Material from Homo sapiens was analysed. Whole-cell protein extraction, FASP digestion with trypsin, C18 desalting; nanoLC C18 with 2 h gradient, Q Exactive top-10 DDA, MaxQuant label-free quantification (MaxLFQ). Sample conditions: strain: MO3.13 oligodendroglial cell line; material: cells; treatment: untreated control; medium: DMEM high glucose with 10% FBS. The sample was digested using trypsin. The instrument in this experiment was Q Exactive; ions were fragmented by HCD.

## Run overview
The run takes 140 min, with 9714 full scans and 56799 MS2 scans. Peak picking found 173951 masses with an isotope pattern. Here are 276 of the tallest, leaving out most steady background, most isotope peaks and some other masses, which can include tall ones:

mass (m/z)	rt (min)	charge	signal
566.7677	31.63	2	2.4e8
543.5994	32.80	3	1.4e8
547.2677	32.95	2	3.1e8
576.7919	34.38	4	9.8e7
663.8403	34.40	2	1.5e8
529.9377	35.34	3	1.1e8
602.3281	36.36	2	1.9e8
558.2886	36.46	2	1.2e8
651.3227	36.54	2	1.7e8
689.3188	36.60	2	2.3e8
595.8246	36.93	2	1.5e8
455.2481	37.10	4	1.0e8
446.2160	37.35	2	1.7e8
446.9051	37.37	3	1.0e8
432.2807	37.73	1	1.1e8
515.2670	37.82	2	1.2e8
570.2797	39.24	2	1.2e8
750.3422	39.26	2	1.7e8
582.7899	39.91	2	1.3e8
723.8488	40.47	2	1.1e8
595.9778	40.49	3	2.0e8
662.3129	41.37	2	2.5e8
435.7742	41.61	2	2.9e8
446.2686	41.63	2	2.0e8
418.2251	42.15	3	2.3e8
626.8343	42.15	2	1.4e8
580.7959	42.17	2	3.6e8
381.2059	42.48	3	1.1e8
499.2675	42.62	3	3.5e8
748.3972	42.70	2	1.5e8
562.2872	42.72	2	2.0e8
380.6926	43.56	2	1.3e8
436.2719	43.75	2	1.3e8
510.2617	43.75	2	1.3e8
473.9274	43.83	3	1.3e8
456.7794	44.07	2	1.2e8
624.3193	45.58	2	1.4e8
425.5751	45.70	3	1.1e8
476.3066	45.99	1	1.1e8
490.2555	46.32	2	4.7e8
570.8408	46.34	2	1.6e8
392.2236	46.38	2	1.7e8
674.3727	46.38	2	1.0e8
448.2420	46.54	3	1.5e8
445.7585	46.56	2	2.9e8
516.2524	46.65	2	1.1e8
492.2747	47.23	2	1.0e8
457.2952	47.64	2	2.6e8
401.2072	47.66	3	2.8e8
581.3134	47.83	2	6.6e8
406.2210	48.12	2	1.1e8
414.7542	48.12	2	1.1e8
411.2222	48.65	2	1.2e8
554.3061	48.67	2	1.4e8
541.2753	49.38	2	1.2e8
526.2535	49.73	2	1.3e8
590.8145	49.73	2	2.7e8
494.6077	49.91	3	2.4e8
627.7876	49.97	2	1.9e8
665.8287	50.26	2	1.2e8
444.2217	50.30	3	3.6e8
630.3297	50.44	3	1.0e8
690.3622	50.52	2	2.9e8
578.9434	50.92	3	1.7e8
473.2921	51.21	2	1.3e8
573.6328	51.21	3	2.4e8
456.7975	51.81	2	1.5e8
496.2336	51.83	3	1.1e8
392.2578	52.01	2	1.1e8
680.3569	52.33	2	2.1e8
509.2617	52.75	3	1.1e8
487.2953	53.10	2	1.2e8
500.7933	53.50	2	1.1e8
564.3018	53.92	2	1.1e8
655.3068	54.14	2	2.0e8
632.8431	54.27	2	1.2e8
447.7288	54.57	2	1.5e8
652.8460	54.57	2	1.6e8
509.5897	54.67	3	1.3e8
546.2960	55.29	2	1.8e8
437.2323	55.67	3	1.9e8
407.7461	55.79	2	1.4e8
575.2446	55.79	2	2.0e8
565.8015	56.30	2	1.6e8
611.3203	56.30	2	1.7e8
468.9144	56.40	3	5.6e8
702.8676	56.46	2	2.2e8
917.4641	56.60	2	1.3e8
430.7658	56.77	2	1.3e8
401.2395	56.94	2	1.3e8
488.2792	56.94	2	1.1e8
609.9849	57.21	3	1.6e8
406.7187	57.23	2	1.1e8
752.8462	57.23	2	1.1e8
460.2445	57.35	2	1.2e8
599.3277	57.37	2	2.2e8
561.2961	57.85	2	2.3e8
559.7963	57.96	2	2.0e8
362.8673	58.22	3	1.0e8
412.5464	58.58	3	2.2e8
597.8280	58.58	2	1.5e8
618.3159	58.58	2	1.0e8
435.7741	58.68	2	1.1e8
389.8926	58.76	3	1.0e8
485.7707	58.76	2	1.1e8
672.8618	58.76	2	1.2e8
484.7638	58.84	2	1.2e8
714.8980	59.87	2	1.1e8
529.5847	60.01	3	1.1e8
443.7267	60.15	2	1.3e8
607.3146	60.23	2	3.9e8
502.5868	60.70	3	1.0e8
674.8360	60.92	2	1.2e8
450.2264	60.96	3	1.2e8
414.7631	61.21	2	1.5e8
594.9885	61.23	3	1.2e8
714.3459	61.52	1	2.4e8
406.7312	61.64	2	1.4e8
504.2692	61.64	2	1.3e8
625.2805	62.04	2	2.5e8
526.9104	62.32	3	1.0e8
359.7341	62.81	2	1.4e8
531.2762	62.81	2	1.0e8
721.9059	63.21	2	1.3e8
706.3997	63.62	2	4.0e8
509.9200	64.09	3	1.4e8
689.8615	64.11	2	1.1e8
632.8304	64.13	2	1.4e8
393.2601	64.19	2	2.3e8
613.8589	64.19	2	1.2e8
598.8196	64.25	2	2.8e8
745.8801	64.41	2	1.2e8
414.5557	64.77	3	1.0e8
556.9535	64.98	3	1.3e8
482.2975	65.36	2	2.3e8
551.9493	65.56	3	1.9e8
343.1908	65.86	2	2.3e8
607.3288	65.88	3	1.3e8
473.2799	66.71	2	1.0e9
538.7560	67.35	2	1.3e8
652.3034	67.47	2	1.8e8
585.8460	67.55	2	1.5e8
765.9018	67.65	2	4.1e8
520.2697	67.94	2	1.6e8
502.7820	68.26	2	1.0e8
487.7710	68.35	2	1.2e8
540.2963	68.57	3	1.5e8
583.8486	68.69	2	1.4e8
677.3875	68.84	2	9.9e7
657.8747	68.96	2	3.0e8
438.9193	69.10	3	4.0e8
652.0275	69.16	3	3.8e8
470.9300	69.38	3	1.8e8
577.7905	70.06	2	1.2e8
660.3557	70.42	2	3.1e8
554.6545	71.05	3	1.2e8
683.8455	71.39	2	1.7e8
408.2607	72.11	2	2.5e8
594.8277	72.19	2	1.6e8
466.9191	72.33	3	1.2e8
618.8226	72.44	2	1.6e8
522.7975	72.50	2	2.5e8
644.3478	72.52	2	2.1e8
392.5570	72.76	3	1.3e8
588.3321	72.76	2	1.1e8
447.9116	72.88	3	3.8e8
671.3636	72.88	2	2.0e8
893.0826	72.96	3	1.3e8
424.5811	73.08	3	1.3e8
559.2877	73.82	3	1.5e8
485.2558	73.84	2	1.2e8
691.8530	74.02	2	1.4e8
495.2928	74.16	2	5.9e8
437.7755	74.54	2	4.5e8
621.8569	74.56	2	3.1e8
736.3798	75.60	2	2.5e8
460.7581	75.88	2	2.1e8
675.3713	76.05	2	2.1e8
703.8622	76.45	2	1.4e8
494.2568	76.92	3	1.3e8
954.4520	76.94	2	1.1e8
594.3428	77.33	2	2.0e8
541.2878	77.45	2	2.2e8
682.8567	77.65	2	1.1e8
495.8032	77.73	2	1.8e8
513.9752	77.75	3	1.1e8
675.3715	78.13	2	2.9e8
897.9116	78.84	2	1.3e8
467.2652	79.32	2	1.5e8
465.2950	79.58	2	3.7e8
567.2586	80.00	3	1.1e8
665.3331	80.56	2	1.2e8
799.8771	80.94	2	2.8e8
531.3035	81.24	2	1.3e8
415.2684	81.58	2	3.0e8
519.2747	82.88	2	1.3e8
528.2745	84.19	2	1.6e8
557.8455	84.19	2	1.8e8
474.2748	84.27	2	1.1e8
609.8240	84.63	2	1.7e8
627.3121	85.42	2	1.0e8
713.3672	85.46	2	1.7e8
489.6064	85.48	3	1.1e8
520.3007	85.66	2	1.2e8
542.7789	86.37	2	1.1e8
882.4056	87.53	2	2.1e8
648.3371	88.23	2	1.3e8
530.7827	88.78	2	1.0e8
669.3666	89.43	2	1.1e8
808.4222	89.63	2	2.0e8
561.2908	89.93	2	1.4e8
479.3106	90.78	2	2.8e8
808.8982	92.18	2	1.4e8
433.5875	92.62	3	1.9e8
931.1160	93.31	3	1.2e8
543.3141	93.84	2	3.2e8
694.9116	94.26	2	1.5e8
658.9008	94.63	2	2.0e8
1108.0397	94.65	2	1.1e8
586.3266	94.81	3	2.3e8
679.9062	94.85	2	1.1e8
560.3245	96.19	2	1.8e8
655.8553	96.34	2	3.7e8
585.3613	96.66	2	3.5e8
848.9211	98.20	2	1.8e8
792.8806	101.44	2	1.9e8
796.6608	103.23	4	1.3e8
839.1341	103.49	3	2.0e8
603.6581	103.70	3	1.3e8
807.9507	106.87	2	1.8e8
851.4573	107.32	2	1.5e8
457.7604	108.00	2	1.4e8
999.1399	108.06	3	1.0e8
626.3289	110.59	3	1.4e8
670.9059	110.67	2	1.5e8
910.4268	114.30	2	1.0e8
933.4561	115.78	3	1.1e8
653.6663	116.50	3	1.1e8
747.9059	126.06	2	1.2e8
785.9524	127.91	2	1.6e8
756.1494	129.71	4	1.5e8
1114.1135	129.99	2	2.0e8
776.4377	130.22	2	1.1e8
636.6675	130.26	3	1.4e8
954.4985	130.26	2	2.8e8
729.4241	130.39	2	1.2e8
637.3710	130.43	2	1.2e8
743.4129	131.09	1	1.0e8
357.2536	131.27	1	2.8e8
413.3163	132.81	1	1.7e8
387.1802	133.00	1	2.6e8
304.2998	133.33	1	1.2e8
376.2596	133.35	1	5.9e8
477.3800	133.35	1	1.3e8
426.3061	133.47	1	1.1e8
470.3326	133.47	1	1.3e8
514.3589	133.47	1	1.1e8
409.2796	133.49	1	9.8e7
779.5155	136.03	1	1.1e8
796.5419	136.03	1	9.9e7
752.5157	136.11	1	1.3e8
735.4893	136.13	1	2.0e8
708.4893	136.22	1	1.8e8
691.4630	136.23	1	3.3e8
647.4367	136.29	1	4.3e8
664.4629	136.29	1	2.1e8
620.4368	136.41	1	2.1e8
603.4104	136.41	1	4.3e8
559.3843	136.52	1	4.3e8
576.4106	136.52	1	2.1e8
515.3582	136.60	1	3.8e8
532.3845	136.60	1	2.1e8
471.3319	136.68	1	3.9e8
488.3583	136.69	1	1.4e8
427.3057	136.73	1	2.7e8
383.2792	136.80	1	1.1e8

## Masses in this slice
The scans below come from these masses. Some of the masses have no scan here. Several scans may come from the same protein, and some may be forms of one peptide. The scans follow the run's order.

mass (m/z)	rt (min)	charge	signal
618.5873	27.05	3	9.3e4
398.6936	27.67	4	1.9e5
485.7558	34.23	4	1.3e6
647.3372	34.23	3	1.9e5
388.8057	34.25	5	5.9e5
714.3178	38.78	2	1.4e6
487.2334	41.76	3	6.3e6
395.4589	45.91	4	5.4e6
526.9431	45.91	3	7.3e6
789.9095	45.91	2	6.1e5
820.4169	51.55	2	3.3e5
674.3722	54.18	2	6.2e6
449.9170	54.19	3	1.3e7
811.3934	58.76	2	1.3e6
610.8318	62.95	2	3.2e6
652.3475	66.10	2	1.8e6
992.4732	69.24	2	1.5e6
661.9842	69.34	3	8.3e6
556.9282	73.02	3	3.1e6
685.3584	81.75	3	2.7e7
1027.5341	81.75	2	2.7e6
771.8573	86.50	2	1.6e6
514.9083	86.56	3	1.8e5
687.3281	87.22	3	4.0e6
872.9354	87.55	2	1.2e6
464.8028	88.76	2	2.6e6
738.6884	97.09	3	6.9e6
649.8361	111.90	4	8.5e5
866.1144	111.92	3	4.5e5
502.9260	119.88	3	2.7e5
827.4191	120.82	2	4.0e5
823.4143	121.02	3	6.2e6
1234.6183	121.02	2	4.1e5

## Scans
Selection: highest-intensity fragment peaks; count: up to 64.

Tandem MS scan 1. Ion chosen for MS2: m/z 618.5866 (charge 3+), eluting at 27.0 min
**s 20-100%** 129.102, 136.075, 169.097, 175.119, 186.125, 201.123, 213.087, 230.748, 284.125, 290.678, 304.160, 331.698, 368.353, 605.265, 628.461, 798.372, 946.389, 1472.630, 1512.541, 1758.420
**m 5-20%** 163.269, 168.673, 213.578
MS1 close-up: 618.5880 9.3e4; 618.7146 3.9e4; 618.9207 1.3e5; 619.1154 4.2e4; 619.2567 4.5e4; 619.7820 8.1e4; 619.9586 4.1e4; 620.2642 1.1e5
Interpreted peaks: 136.075: imm(Y) | 169.097: b(2) | 175.119: y(1) | 304.160: y(2)
Match: APPGDEEGFDYNEEER 60%
From: E3 ubiquitin-protein ligase Hakai (CBLL1, Q75N03), if the peptide is right

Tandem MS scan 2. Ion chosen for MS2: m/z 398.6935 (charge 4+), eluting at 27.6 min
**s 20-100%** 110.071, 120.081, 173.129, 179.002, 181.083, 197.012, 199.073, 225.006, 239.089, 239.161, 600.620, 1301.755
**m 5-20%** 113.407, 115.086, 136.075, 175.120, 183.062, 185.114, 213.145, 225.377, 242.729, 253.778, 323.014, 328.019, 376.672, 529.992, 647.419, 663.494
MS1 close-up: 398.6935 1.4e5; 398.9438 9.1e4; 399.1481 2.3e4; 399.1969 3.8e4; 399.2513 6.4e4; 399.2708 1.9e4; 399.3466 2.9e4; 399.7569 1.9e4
Interpreted peaks: no ion series assigned
Match: no reliable match

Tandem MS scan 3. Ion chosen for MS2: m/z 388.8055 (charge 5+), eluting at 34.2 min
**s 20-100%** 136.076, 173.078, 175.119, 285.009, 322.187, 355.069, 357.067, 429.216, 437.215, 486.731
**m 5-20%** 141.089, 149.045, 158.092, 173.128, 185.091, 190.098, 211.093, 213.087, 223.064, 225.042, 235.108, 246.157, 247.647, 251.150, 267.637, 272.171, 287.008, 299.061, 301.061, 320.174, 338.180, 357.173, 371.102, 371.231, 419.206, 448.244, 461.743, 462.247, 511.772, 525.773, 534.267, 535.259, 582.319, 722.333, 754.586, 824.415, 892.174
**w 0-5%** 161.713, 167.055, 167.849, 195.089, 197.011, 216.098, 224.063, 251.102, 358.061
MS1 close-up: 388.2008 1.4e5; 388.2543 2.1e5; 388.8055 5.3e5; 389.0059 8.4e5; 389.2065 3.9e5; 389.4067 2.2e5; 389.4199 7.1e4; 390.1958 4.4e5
Interpreted peaks: 158.092: y(1)-NH3 | 175.119: y(1) | 216.098: b(3) | 267.637: y(4)++ | 320.174: internal-SLH-H2O | 322.187: y(2) | 338.180: internal-SLH | 419.206: y(3)-H2O | 437.215: y(3) | 448.244: internal-HGRP | 525.773: b(10)++ | 534.267: y(4)
Match: GASLHHGRPHLGSVPDFR 90%
From: Liprin-alpha-1 (PPFIA1, Q13136)

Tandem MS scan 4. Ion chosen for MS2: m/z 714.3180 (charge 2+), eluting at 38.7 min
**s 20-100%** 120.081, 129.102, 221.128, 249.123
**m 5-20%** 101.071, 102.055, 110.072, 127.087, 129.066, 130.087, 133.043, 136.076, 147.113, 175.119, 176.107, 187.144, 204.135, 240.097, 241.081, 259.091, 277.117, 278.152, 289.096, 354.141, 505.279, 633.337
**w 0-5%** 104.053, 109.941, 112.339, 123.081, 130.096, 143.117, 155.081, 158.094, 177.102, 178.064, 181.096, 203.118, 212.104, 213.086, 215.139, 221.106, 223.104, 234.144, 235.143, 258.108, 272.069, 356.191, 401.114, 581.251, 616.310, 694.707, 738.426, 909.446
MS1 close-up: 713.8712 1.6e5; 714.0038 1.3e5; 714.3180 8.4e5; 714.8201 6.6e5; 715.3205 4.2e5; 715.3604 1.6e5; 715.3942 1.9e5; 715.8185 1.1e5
Interpreted peaks: 101.071: imm(Q) | 102.055: imm(E) | 104.053: imm(M) | 120.081: imm(F) | 129.102: y(1)-H2O | 130.087: y(1)-NH3 | 133.043: imm(C(cam)) | 147.113: y(1) | 221.128: a(2) | 241.081: internal-EE-H2O | 249.123: b(2) | 259.091: internal-EE | 277.117: internal-FE | 278.152: y(2) | 289.096: internal-C[Carbamidomethyl]Q | 356.191: internal-QNL | 505.279: y(4) | 581.251: y(9)-H2O++ | 616.310: y(5)-NH3 | 633.337: y(5)
Match: TFEEC[Carbamidomethyl]QQNLMK 99%
From: E3 SUMO-protein ligase RanBP2 (RANBP2, P49792)

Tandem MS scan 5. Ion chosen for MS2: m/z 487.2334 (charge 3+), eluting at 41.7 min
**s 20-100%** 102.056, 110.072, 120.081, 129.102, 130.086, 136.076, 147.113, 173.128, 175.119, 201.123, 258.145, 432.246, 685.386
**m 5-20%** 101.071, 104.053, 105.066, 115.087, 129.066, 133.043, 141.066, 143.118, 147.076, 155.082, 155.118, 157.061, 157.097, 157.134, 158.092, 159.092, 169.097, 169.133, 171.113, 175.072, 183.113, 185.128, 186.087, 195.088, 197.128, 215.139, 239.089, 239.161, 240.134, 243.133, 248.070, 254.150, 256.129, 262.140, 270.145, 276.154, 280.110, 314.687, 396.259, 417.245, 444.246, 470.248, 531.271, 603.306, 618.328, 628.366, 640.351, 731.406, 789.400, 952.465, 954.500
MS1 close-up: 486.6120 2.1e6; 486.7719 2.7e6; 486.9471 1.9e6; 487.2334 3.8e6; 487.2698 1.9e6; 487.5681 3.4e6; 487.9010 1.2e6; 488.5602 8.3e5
Interpreted peaks: no ion series assigned
Match: no reliable match

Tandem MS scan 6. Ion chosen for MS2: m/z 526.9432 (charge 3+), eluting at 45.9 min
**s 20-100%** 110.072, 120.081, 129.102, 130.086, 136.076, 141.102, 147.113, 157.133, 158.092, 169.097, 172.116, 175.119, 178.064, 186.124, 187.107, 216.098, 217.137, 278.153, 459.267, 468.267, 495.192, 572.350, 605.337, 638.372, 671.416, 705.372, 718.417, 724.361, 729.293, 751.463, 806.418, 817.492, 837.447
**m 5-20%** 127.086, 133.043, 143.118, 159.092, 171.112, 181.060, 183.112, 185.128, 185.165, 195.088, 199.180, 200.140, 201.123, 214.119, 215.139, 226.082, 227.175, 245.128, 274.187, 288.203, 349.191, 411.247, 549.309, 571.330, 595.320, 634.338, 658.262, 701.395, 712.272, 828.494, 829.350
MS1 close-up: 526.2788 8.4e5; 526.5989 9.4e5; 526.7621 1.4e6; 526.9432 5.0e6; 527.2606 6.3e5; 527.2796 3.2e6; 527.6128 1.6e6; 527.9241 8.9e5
Interpreted peaks: 110.072: imm(H) | 136.076: imm(Y) | 158.092: y(1)-NH3 | 175.119: y(1) | 226.082: b(2)-NH3 | 274.187: y(2) | 411.247: y(3) | 468.267: y(4) | 495.192: b(4) | 638.372: y(6) | 658.262: b(5) | 712.272: b(6)-NH3 | 729.293: b(6) | 751.463: y(7)
Match: NQDHYAVLGLGHVR 99%
From: DnaJ homolog subfamily C member 2 (DNAJC2, Q99543)

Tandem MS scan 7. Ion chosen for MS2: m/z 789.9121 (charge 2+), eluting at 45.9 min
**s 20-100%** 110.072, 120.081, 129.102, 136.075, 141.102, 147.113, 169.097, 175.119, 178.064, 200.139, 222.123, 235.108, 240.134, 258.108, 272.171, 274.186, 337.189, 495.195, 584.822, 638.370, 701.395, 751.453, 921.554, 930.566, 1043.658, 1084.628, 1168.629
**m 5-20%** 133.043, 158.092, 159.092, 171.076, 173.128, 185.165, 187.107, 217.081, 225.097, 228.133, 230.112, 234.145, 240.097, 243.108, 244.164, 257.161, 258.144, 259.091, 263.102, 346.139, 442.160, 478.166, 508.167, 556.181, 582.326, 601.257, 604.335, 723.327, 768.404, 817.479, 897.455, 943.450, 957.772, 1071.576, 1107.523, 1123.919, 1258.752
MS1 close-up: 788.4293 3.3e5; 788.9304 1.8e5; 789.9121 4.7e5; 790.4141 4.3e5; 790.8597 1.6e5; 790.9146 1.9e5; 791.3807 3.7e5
The same neutral mass as scan 6, in a different charge state and at about the same time. Recurring here: scan 6's b(4), y(1), y(2), y(6) and y(7).
Interpreted peaks: 110.072: imm(H) | 136.075: imm(Y) | 158.092: y(1)-NH3 | 175.119: y(1) | 225.097: b(2)-H2O | 228.133: internal-GLG | 243.108: b(2) | 257.161: y(2)-NH3 | 274.186: y(2) | 478.166: b(4)-NH3 | 495.195: b(4) | 638.370: y(6) | 751.453: y(7) | 921.554: y(9) | 1084.628: y(10)
Match: NQDHYAVLGLGHVR 99%
From: DnaJ homolog subfamily C member 2 (DNAJC2, Q99543)

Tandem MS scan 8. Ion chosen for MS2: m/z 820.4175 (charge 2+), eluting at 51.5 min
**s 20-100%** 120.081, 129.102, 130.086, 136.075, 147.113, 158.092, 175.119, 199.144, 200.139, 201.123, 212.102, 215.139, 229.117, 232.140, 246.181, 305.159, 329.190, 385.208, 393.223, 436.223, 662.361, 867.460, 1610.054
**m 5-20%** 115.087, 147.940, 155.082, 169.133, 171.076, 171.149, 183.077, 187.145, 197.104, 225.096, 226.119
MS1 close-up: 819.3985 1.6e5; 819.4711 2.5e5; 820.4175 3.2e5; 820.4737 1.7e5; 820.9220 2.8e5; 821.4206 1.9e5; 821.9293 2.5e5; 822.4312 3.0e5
Interpreted peaks: no ion series assigned
Match: no peptide assigned

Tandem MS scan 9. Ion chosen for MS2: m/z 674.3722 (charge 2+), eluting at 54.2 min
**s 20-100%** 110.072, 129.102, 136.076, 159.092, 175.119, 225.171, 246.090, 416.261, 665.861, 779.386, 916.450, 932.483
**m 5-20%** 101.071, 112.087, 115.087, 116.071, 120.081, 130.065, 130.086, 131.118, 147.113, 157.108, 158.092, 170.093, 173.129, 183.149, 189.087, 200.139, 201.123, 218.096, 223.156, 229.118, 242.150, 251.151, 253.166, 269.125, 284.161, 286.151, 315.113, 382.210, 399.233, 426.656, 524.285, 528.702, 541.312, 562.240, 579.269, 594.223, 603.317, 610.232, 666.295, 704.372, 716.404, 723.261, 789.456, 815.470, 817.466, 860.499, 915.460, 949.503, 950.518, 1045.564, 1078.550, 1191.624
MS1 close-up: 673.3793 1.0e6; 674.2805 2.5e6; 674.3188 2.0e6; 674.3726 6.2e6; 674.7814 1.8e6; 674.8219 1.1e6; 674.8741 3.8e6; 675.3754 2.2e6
Interpreted peaks: 101.071: imm(Q) | 112.087: imm(R-NH3) | 136.076: imm(Y) | 157.108: y(1)-H2O | 158.092: y(1)-NH3 | 175.119: y(1) | 201.123: internal-LD-CO | 229.118: internal-LD | 242.150: internal-LQ | 253.166: b(2)-NH3 | 286.151: y(2)-NH3 | 382.210: b(3)-NH3 | 399.233: b(3) | 416.261: y(3) | 524.285: b(5)-NH3 | 541.312: b(5) | 665.861: prec-NH3++ | 704.372: b(6) | 915.460: b(8)-NH3 | 932.483: b(8) | 949.503: y(8) | 1045.564: b(9) | 1078.550: y(9) | 1191.624: y(10)
Match: RLEAAYLDLQR 99%
From: Tubulin-specific chaperone A (TBCA, O75347)

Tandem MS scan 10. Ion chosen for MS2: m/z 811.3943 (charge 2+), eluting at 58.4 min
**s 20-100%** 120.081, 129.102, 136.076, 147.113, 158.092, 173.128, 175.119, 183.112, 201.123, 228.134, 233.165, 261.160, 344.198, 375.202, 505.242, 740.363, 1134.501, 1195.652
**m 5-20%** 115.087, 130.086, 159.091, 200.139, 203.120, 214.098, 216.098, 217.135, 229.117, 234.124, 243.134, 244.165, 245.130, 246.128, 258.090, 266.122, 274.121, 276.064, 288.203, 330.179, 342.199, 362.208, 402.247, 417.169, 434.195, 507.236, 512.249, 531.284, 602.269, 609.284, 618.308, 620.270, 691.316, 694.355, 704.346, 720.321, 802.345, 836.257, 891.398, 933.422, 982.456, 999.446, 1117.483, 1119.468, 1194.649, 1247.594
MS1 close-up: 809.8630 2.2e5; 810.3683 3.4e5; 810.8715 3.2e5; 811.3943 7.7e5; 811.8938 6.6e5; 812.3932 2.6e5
Interpreted peaks: 120.081: imm(F) | 158.092: y(1)-NH3 | 175.119: y(1) | 200.139: a(2) | 228.134: b(2) | 288.203: y(2) | 375.202: b(3) | 402.247: y(3) | 531.284: y(4) | 691.316: y(5) | 802.345: y(6)-NH3 | 933.422: y(7) | 1134.501: y(9)
Match: INFLSNNQC[Carbamidomethyl]ENIR 99%
From: Origin recognition complex subunit 3 (ORC3, Q9UBD5)

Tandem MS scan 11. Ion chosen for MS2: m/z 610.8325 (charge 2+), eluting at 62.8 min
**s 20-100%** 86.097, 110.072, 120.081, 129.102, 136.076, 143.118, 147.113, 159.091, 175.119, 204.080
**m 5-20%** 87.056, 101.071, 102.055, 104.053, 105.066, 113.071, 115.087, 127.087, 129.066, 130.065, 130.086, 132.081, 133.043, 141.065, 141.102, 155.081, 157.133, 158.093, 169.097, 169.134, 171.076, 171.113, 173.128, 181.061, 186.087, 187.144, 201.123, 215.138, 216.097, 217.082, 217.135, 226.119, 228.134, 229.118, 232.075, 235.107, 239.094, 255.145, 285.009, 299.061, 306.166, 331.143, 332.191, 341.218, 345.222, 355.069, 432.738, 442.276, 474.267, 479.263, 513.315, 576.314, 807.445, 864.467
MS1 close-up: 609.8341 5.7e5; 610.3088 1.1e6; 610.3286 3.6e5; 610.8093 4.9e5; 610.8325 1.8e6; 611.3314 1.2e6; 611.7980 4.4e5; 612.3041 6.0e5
Interpreted peaks: 86.097: imm(L/I) | 102.055: imm(E) | 110.072: imm(H) | 143.118: a(2) | 158.093: y(1)-NH3 | 159.091: imm(W) | 171.113: b(2) | 175.119: y(1) | 306.166: y(5)++ | 345.222: y(3) | 432.738: y(8)++ | 474.267: y(4) | 807.445: y(7) | 864.467: y(8)
Match: GLWGPVHELGR 99%
From: TRPM8 channel-associated factor 1 (TCAF1, Q9Y4C2)
Probable co-eluting peptide: C[Carbamidomethyl]AVVDVPFGGAK (2+), giving 147.113: y(1) | 232.075: b(2) | 331.143: b(3) | 332.191: y(4) | 479.263: y(5) | 576.314: y(6)

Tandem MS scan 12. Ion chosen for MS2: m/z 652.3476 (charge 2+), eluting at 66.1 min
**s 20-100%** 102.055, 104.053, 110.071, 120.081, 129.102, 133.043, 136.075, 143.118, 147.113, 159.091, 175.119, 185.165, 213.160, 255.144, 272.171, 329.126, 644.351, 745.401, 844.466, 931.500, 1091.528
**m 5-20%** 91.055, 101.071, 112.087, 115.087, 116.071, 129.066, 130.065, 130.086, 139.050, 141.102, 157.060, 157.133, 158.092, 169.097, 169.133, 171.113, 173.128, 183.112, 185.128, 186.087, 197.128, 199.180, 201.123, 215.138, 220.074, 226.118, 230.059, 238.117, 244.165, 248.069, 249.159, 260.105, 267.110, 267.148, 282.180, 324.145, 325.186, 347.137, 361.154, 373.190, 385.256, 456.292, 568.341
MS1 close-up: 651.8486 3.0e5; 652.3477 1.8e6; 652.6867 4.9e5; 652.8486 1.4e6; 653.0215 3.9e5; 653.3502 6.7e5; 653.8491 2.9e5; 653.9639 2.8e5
Interpreted peaks: 104.053: imm(M) | 112.087: imm(R-NH3) | 133.043: imm(C(cam)) | 158.092: y(1)-NH3 | 175.119: y(1) | 185.165: a(2) | 213.160: b(2) | 255.144: y(2)-NH3 | 260.105: internal-GMA | 272.171: y(2) | 282.180: internal-ALP | 329.126: internal-VC[Carbamidomethyl]S-H2O | 347.137: internal-VC[Carbamidomethyl]S | 361.154: internal-TGMA | 373.190: b(3) | 385.256: y(3) | 456.292: y(4) | 644.351: y(6) | 745.401: y(7) | 844.466: y(8) | 931.500: y(9) | 1091.528: y(10)
Match: LVC[Carbamidomethyl]SVTGMALPR 99%
From: Recombining binding protein suppressor of hairless (RBPJ, Q06330)

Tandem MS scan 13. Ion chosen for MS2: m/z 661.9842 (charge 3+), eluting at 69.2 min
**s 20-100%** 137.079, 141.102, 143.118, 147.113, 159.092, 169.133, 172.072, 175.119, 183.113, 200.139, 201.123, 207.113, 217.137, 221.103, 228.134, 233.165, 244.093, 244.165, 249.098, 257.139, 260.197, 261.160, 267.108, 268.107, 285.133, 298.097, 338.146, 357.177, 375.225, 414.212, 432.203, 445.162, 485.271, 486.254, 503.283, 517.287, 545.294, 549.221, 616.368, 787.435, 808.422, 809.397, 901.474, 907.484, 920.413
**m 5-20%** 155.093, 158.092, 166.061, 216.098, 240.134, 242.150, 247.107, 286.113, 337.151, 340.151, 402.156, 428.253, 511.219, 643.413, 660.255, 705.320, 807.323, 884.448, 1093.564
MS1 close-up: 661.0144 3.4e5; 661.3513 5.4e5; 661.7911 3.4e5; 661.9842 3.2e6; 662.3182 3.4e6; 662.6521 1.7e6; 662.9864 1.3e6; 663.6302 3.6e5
Interpreted peaks: 147.113: y(1) | 233.165: a(2) | 260.197: y(2) | 261.160: b(2) | 286.113: internal-NGN | 357.177: internal-LQD | 375.225: y(3) | 432.203: internal-FFH | 485.271: y(4)-H2O | 486.254: y(4)-NH3 | 503.283: y(4) | 545.294: b(4) | 616.368: y(5) | 705.320: b(5) | 787.435: y(7) | 884.448: y(8)-NH3 | 901.474: y(8) | 920.413: b(7)
Match: LFFHC[Carbamidomethyl]SQYNGNLQDLK 99%
From: Cold shock domain-containing protein E1 (CSDE1, O75534)

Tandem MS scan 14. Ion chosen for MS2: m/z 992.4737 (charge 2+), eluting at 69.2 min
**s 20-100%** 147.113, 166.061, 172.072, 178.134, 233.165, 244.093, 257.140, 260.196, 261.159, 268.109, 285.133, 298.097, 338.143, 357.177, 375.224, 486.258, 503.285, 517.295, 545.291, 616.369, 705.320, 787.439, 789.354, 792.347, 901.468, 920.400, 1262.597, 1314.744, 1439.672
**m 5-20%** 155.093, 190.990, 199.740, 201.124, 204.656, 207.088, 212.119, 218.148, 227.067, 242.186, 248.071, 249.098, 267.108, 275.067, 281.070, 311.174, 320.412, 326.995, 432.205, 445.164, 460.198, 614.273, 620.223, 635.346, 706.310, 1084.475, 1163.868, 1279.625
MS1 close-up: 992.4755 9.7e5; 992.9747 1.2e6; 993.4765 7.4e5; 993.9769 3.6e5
The same neutral mass as scan 13, in a different charge state and at about the same time. Recurring here: scan 13's b(7), y(1), y(2), y(3), y(4), y(5), y(7) and y(8).
Interpreted peaks: 147.113: y(1) | 172.072: internal-NG | 233.165: a(2) | 242.186: y(2)-H2O | 244.093: internal-QD | 248.071: internal-C[Carbamidomethyl]S | 257.140: internal-FH-CO | 260.196: y(2) | 261.159: b(2) | 285.133: internal-FH | 298.097: internal-HC[Carbamidomethyl] | 357.177: internal-LQD | 375.224: y(3) | 432.205: internal-FFH | 445.164: internal-FHC[Carbamidomethyl] | 486.258: y(4)-NH3 | 503.285: y(4) | 517.295: a(4) | 545.291: b(4) | 616.369: y(5) | 705.320: b(5) | 787.439: y(7) | 792.347: b(6) | 901.468: y(8) | 920.400: b(7) | 1262.597: y(11)-NH3 | 1279.625: y(11) | 1439.672: y(12)
Match: LFFHC[Carbamidomethyl]SQYNGNLQDLK 99%
From: Cold shock domain-containing protein E1 (CSDE1, O75534)

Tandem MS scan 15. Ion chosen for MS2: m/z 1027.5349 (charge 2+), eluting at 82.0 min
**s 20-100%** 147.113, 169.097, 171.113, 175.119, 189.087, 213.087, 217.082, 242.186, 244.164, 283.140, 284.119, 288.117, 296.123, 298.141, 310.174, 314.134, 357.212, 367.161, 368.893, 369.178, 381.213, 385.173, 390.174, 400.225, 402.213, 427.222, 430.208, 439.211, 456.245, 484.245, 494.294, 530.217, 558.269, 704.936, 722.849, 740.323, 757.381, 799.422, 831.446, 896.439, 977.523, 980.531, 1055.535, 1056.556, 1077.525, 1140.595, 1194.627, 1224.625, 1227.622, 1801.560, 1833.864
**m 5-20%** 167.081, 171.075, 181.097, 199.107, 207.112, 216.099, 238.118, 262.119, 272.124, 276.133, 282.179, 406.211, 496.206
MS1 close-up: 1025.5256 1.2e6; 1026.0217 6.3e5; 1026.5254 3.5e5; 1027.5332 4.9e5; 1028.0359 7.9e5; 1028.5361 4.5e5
Interpreted peaks: 147.113: y(1) | 242.186: b(2) | 283.140: internal-PAN | 288.117: internal-AES | 298.141: internal-PAE | 310.174: y(2) | 357.212: b(3) | 381.213: y(3) | 385.173: internal-PAES | 390.174: internal-NFQ | 430.208: internal-PANF | 494.294: y(4) | 558.269: internal-PANFQ | 722.849: b(13)-NH3++ | 977.523: y(9) | 1077.525: b(9) | 1140.595: y(10) | 1227.622: b(11)-H2O
Match: LKDPANFQYPAESVLAYK 90%
From: NAD(P)H dehydrogenase [quinone] 1 (NQO1, P15559)

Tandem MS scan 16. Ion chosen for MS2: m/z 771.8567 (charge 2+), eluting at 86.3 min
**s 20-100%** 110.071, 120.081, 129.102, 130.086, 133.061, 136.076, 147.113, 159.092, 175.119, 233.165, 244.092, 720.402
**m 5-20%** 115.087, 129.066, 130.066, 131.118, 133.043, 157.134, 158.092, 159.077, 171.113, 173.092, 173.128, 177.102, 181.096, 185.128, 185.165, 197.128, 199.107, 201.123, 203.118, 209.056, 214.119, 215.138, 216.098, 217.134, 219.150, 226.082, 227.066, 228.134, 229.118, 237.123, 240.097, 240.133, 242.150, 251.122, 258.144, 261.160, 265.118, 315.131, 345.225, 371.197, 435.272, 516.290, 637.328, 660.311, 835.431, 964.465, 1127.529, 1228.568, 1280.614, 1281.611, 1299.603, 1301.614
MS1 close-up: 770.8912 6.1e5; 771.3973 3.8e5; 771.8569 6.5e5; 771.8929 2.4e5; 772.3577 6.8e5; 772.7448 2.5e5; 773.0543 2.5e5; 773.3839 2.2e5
Interpreted peaks: 120.081: imm(F) | 136.076: imm(Y) | 158.092: y(1)-NH3 | 171.113: internal-GL | 173.092: internal-AT | 175.119: y(1) | 201.123: internal-VE-CO | 216.098: a(2) | 226.082: b(2)-H2O | 227.066: b(2)-NH3 | 229.118: internal-VE | 237.123: internal-TY-CO | 244.092: b(2) | 265.118: internal-TY | 315.131: b(3) | 345.225: y(3) | 720.402: y(6) | 835.431: y(7) | 964.465: y(8) | 1127.529: y(9) | 1228.568: y(10) | 1281.611: y(11)-H2O | 1299.603: y(11)
Match: DQATYEDFVEGLR 99%
From: Myosin light chain 1/3, skeletal muscle isoform (MYL1, P05976)

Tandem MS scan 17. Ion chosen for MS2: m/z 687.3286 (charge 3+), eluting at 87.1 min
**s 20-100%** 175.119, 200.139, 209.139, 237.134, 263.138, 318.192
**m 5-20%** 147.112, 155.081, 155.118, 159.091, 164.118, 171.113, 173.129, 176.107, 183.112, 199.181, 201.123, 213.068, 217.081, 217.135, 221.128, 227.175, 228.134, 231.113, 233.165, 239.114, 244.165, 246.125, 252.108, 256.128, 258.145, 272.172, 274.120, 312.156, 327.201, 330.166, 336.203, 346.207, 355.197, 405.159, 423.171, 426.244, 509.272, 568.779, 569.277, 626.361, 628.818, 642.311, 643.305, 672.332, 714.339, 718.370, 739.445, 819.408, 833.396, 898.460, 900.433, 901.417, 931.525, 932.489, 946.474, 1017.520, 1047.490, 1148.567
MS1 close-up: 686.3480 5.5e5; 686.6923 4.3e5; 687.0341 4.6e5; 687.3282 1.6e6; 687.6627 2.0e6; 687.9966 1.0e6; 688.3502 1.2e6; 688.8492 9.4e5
Interpreted peaks: no ion series assigned
Match: no peptide assigned

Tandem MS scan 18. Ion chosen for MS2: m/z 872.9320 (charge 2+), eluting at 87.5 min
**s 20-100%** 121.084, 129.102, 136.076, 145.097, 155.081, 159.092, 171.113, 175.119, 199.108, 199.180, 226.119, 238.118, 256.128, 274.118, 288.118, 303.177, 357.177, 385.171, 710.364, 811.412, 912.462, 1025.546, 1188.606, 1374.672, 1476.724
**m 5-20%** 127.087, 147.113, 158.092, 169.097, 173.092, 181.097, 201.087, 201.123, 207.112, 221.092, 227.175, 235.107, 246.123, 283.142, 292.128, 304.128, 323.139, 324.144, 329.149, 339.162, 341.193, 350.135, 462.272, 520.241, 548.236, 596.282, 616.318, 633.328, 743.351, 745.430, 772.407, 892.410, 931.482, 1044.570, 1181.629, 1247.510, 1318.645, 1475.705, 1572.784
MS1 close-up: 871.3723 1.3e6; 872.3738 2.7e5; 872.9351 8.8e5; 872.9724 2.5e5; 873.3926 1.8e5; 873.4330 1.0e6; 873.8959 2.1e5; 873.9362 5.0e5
Interpreted peaks: 136.076: imm(Y) | 145.097: a(2) | 155.081: b(2)-H2O | 158.092: y(1)-NH3 | 173.092: b(2) | 175.119: y(1) | 238.118: internal-PTG-H2O | 256.128: internal-PTG | 274.118: internal-GSF-H2O | 288.118: internal-TGE | 292.128: internal-GSF | 350.135: internal-GEY | 385.171: internal-PTGE | 548.236: internal-PTGEY | 710.364: y(6) | 811.412: y(7) | 912.462: y(8) | 1025.546: y(9) | 1188.606: y(10) | 1374.672: y(12) | 1572.784: y(14)
Match: TAPTGEYLTTGSFMIR 99%
From: Ribosome quality control complex subunit NEMF (NEMF, O60524)

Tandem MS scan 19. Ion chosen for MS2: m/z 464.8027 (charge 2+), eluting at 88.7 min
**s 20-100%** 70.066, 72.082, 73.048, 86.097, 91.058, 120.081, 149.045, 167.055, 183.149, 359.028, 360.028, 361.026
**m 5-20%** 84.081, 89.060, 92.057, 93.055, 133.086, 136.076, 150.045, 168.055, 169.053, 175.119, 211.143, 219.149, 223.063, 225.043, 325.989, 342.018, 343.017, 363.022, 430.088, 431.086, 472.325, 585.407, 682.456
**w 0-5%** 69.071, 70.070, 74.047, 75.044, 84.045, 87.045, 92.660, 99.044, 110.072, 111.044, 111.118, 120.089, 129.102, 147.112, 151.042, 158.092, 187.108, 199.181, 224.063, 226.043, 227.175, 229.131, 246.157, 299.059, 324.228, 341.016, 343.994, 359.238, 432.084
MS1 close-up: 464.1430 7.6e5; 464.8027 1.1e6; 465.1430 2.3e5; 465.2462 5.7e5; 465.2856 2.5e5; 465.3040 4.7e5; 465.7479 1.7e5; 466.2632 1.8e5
Interpreted peaks: 70.066: imm(P) | 72.082: imm(V) | 86.097: imm(L/I) | 120.081: imm(F) | 158.092: y(1)-NH3 | 175.119: y(1) | 219.149: a(2) | 229.131: b(2)-H2O | 246.157: y(2) | 324.228: internal-PLI | 359.238: y(3) | 472.325: y(4) | 585.407: y(5) | 682.456: y(6)
Match: FVPLILAR 99%
From: E3 ubiquitin-protein ligase UBR4 (UBR4, Q5T4S7)

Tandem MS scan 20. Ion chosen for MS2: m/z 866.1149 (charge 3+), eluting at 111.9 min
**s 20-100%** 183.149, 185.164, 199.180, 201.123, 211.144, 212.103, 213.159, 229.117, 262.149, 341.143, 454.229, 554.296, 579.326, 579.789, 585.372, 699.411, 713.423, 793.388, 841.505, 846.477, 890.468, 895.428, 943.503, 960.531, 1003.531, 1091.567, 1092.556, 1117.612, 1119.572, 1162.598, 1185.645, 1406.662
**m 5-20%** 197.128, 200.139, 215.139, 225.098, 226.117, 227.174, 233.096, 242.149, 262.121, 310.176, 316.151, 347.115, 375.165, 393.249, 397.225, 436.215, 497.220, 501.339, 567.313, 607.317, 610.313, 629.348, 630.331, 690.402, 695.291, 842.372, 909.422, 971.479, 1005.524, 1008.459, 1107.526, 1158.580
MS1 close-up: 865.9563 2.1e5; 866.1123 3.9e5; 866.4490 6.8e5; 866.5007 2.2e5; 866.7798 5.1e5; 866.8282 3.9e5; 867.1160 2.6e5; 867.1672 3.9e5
Interpreted peaks: 262.149: y(2) | 316.151: internal-VES | 579.789: b(10)++ | 585.372: y(5) | 629.348: b(5) | 699.411: y(6) | 846.477: y(7) | 943.503: y(8)-NH3 | 960.531: y(8) | 1091.567: y(9) | 1158.580: b(10) | 1162.598: y(10)
Match: KKGWEVVESDLYAMNFNPIISR 90%
From: NAD(P)H dehydrogenase [quinone] 1 (NQO1, P15559)

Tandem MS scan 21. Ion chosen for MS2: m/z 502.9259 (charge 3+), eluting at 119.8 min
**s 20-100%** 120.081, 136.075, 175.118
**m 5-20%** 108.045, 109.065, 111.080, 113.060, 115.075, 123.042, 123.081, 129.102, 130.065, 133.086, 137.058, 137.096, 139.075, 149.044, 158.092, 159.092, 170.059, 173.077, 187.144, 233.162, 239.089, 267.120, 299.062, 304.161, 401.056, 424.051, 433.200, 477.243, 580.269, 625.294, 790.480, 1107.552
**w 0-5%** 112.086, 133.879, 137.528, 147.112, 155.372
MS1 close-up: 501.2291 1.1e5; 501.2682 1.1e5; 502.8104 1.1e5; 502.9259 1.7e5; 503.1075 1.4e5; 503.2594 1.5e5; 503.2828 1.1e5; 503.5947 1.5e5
Interpreted peaks: 112.086: imm(R-NH3) | 120.081: imm(F) | 136.075: imm(Y) | 158.092: y(1)-NH3 | 175.118: y(1) | 304.161: y(2) | 433.200: y(3) | 580.269: y(4)
Match: KFILDYFFEER 90%
From: Copine-8 (CPNE8, Q86YQ8)

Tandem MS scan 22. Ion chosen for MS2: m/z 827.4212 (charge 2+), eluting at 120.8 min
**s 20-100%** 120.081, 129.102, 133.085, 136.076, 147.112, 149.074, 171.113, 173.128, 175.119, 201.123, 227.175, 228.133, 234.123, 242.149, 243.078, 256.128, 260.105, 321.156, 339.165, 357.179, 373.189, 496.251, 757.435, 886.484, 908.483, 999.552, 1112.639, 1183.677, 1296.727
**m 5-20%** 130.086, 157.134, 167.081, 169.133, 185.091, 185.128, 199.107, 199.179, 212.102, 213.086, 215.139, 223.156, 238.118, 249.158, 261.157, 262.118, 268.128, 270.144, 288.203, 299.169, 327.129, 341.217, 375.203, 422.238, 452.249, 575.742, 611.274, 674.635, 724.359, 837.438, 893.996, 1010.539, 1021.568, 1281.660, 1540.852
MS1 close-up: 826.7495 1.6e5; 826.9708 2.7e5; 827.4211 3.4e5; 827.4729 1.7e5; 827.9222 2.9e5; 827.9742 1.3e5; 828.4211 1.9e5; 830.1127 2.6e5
Interpreted peaks: 136.076: imm(Y) | 175.119: y(1) | 243.078: b(2)-NH3 | 260.105: b(2) | 321.156: y(2)-NH3 | 373.189: b(3) | 496.251: y(4) | 611.274: y(5) | 724.359: y(6) | 837.438: y(7) | 908.483: y(8) | 1021.568: y(9) | 1281.660: y(11)
Match: MQLMELAILN[Deamidated]GTYR 99%
From: KH domain-containing RNA-binding protein QKI (QKI, Q96PU8)

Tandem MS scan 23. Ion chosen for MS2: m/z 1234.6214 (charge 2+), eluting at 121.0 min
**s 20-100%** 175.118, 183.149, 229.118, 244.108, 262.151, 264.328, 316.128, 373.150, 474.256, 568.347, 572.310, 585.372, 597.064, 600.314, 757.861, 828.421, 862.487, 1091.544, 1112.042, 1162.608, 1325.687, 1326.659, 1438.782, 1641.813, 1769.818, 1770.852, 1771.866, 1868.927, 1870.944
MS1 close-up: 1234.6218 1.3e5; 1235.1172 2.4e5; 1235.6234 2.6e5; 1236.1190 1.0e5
Relative to scan 20, the neutral mass is about 128.09 Da lighter. Recurring here: that scan's y(2), y(5) and y(10).
Interpreted peaks: 175.118: y(1) | 262.151: y(2) | 373.150: internal-GWE | 568.347: y(5)-NH3 | 585.372: y(5) | 600.314: b(5) | 828.421: b(7) | 1162.608: y(10) | 1325.687: y(11) | 1769.818: b(15) | 1868.927: y(16)
Match: KGWEVVESDLYAMNFNPIISR 90%
From: NAD(P)H dehydrogenase [quinone] 1 (NQO1, P15559)

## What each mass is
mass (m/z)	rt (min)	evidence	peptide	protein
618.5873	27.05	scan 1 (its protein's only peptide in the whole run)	APPGDEEGFDYNEEER (uncertain)	CBLL1, if the peptide is right (rests on one peptide)
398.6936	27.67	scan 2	no label	-
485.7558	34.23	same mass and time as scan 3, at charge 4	GASLHHGRPHLGSVPDFR	PPFIA1
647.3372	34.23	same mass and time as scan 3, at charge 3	GASLHHGRPHLGSVPDFR	PPFIA1
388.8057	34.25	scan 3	GASLHHGRPHLGSVPDFR	PPFIA1
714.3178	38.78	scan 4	TFEEC[Carbamidomethyl]QQNLMK	RANBP2
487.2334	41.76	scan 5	no label	-
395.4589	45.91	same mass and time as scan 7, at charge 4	NQDHYAVLGLGHVR	DNAJC2
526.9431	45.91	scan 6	NQDHYAVLGLGHVR	DNAJC2
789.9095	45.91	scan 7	NQDHYAVLGLGHVR	DNAJC2
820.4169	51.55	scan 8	no label	-
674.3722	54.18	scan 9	RLEAAYLDLQR	TBCA
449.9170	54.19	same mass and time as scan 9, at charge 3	RLEAAYLDLQR	TBCA
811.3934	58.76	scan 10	INFLSNNQC[Carbamidomethyl]ENIR	ORC3
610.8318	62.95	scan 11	GLWGPVHELGR	TCAF1
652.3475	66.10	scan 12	LVC[Carbamidomethyl]SVTGMALPR	RBPJ
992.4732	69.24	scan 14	LFFHC[Carbamidomethyl]SQYNGNLQDLK	CSDE1
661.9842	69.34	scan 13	LFFHC[Carbamidomethyl]SQYNGNLQDLK	CSDE1
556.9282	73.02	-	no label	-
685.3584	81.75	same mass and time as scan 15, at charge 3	LKDPANFQYPAESVLAYK	NQO1
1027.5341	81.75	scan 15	LKDPANFQYPAESVLAYK	NQO1
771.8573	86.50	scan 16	DQATYEDFVEGLR	MYL1
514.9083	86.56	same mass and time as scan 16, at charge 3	DQATYEDFVEGLR	MYL1
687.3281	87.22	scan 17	no label	-
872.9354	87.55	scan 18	TAPTGEYLTTGSFMIR	NEMF
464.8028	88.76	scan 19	FVPLILAR	UBR4
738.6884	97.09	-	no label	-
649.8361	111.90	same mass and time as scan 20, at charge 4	KKGWEVVESDLYAMNFNPIISR	NQO1
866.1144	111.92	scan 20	KKGWEVVESDLYAMNFNPIISR	NQO1
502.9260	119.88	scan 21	KFILDYFFEER	CPNE8
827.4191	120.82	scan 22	MQLMELAILN[Deamidated]GTYR	QKI
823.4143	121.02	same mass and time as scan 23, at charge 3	KGWEVVESDLYAMNFNPIISR	NQO1
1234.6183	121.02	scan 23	KGWEVVESDLYAMNFNPIISR	NQO1

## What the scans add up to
- Scans 15, 20 and 23: 3 peptides of NAD(P)H dehydrogenase [quinone] 1 (NQO1, P15559). These scans cover residues 32-53 and 60-77 of its 274 residues.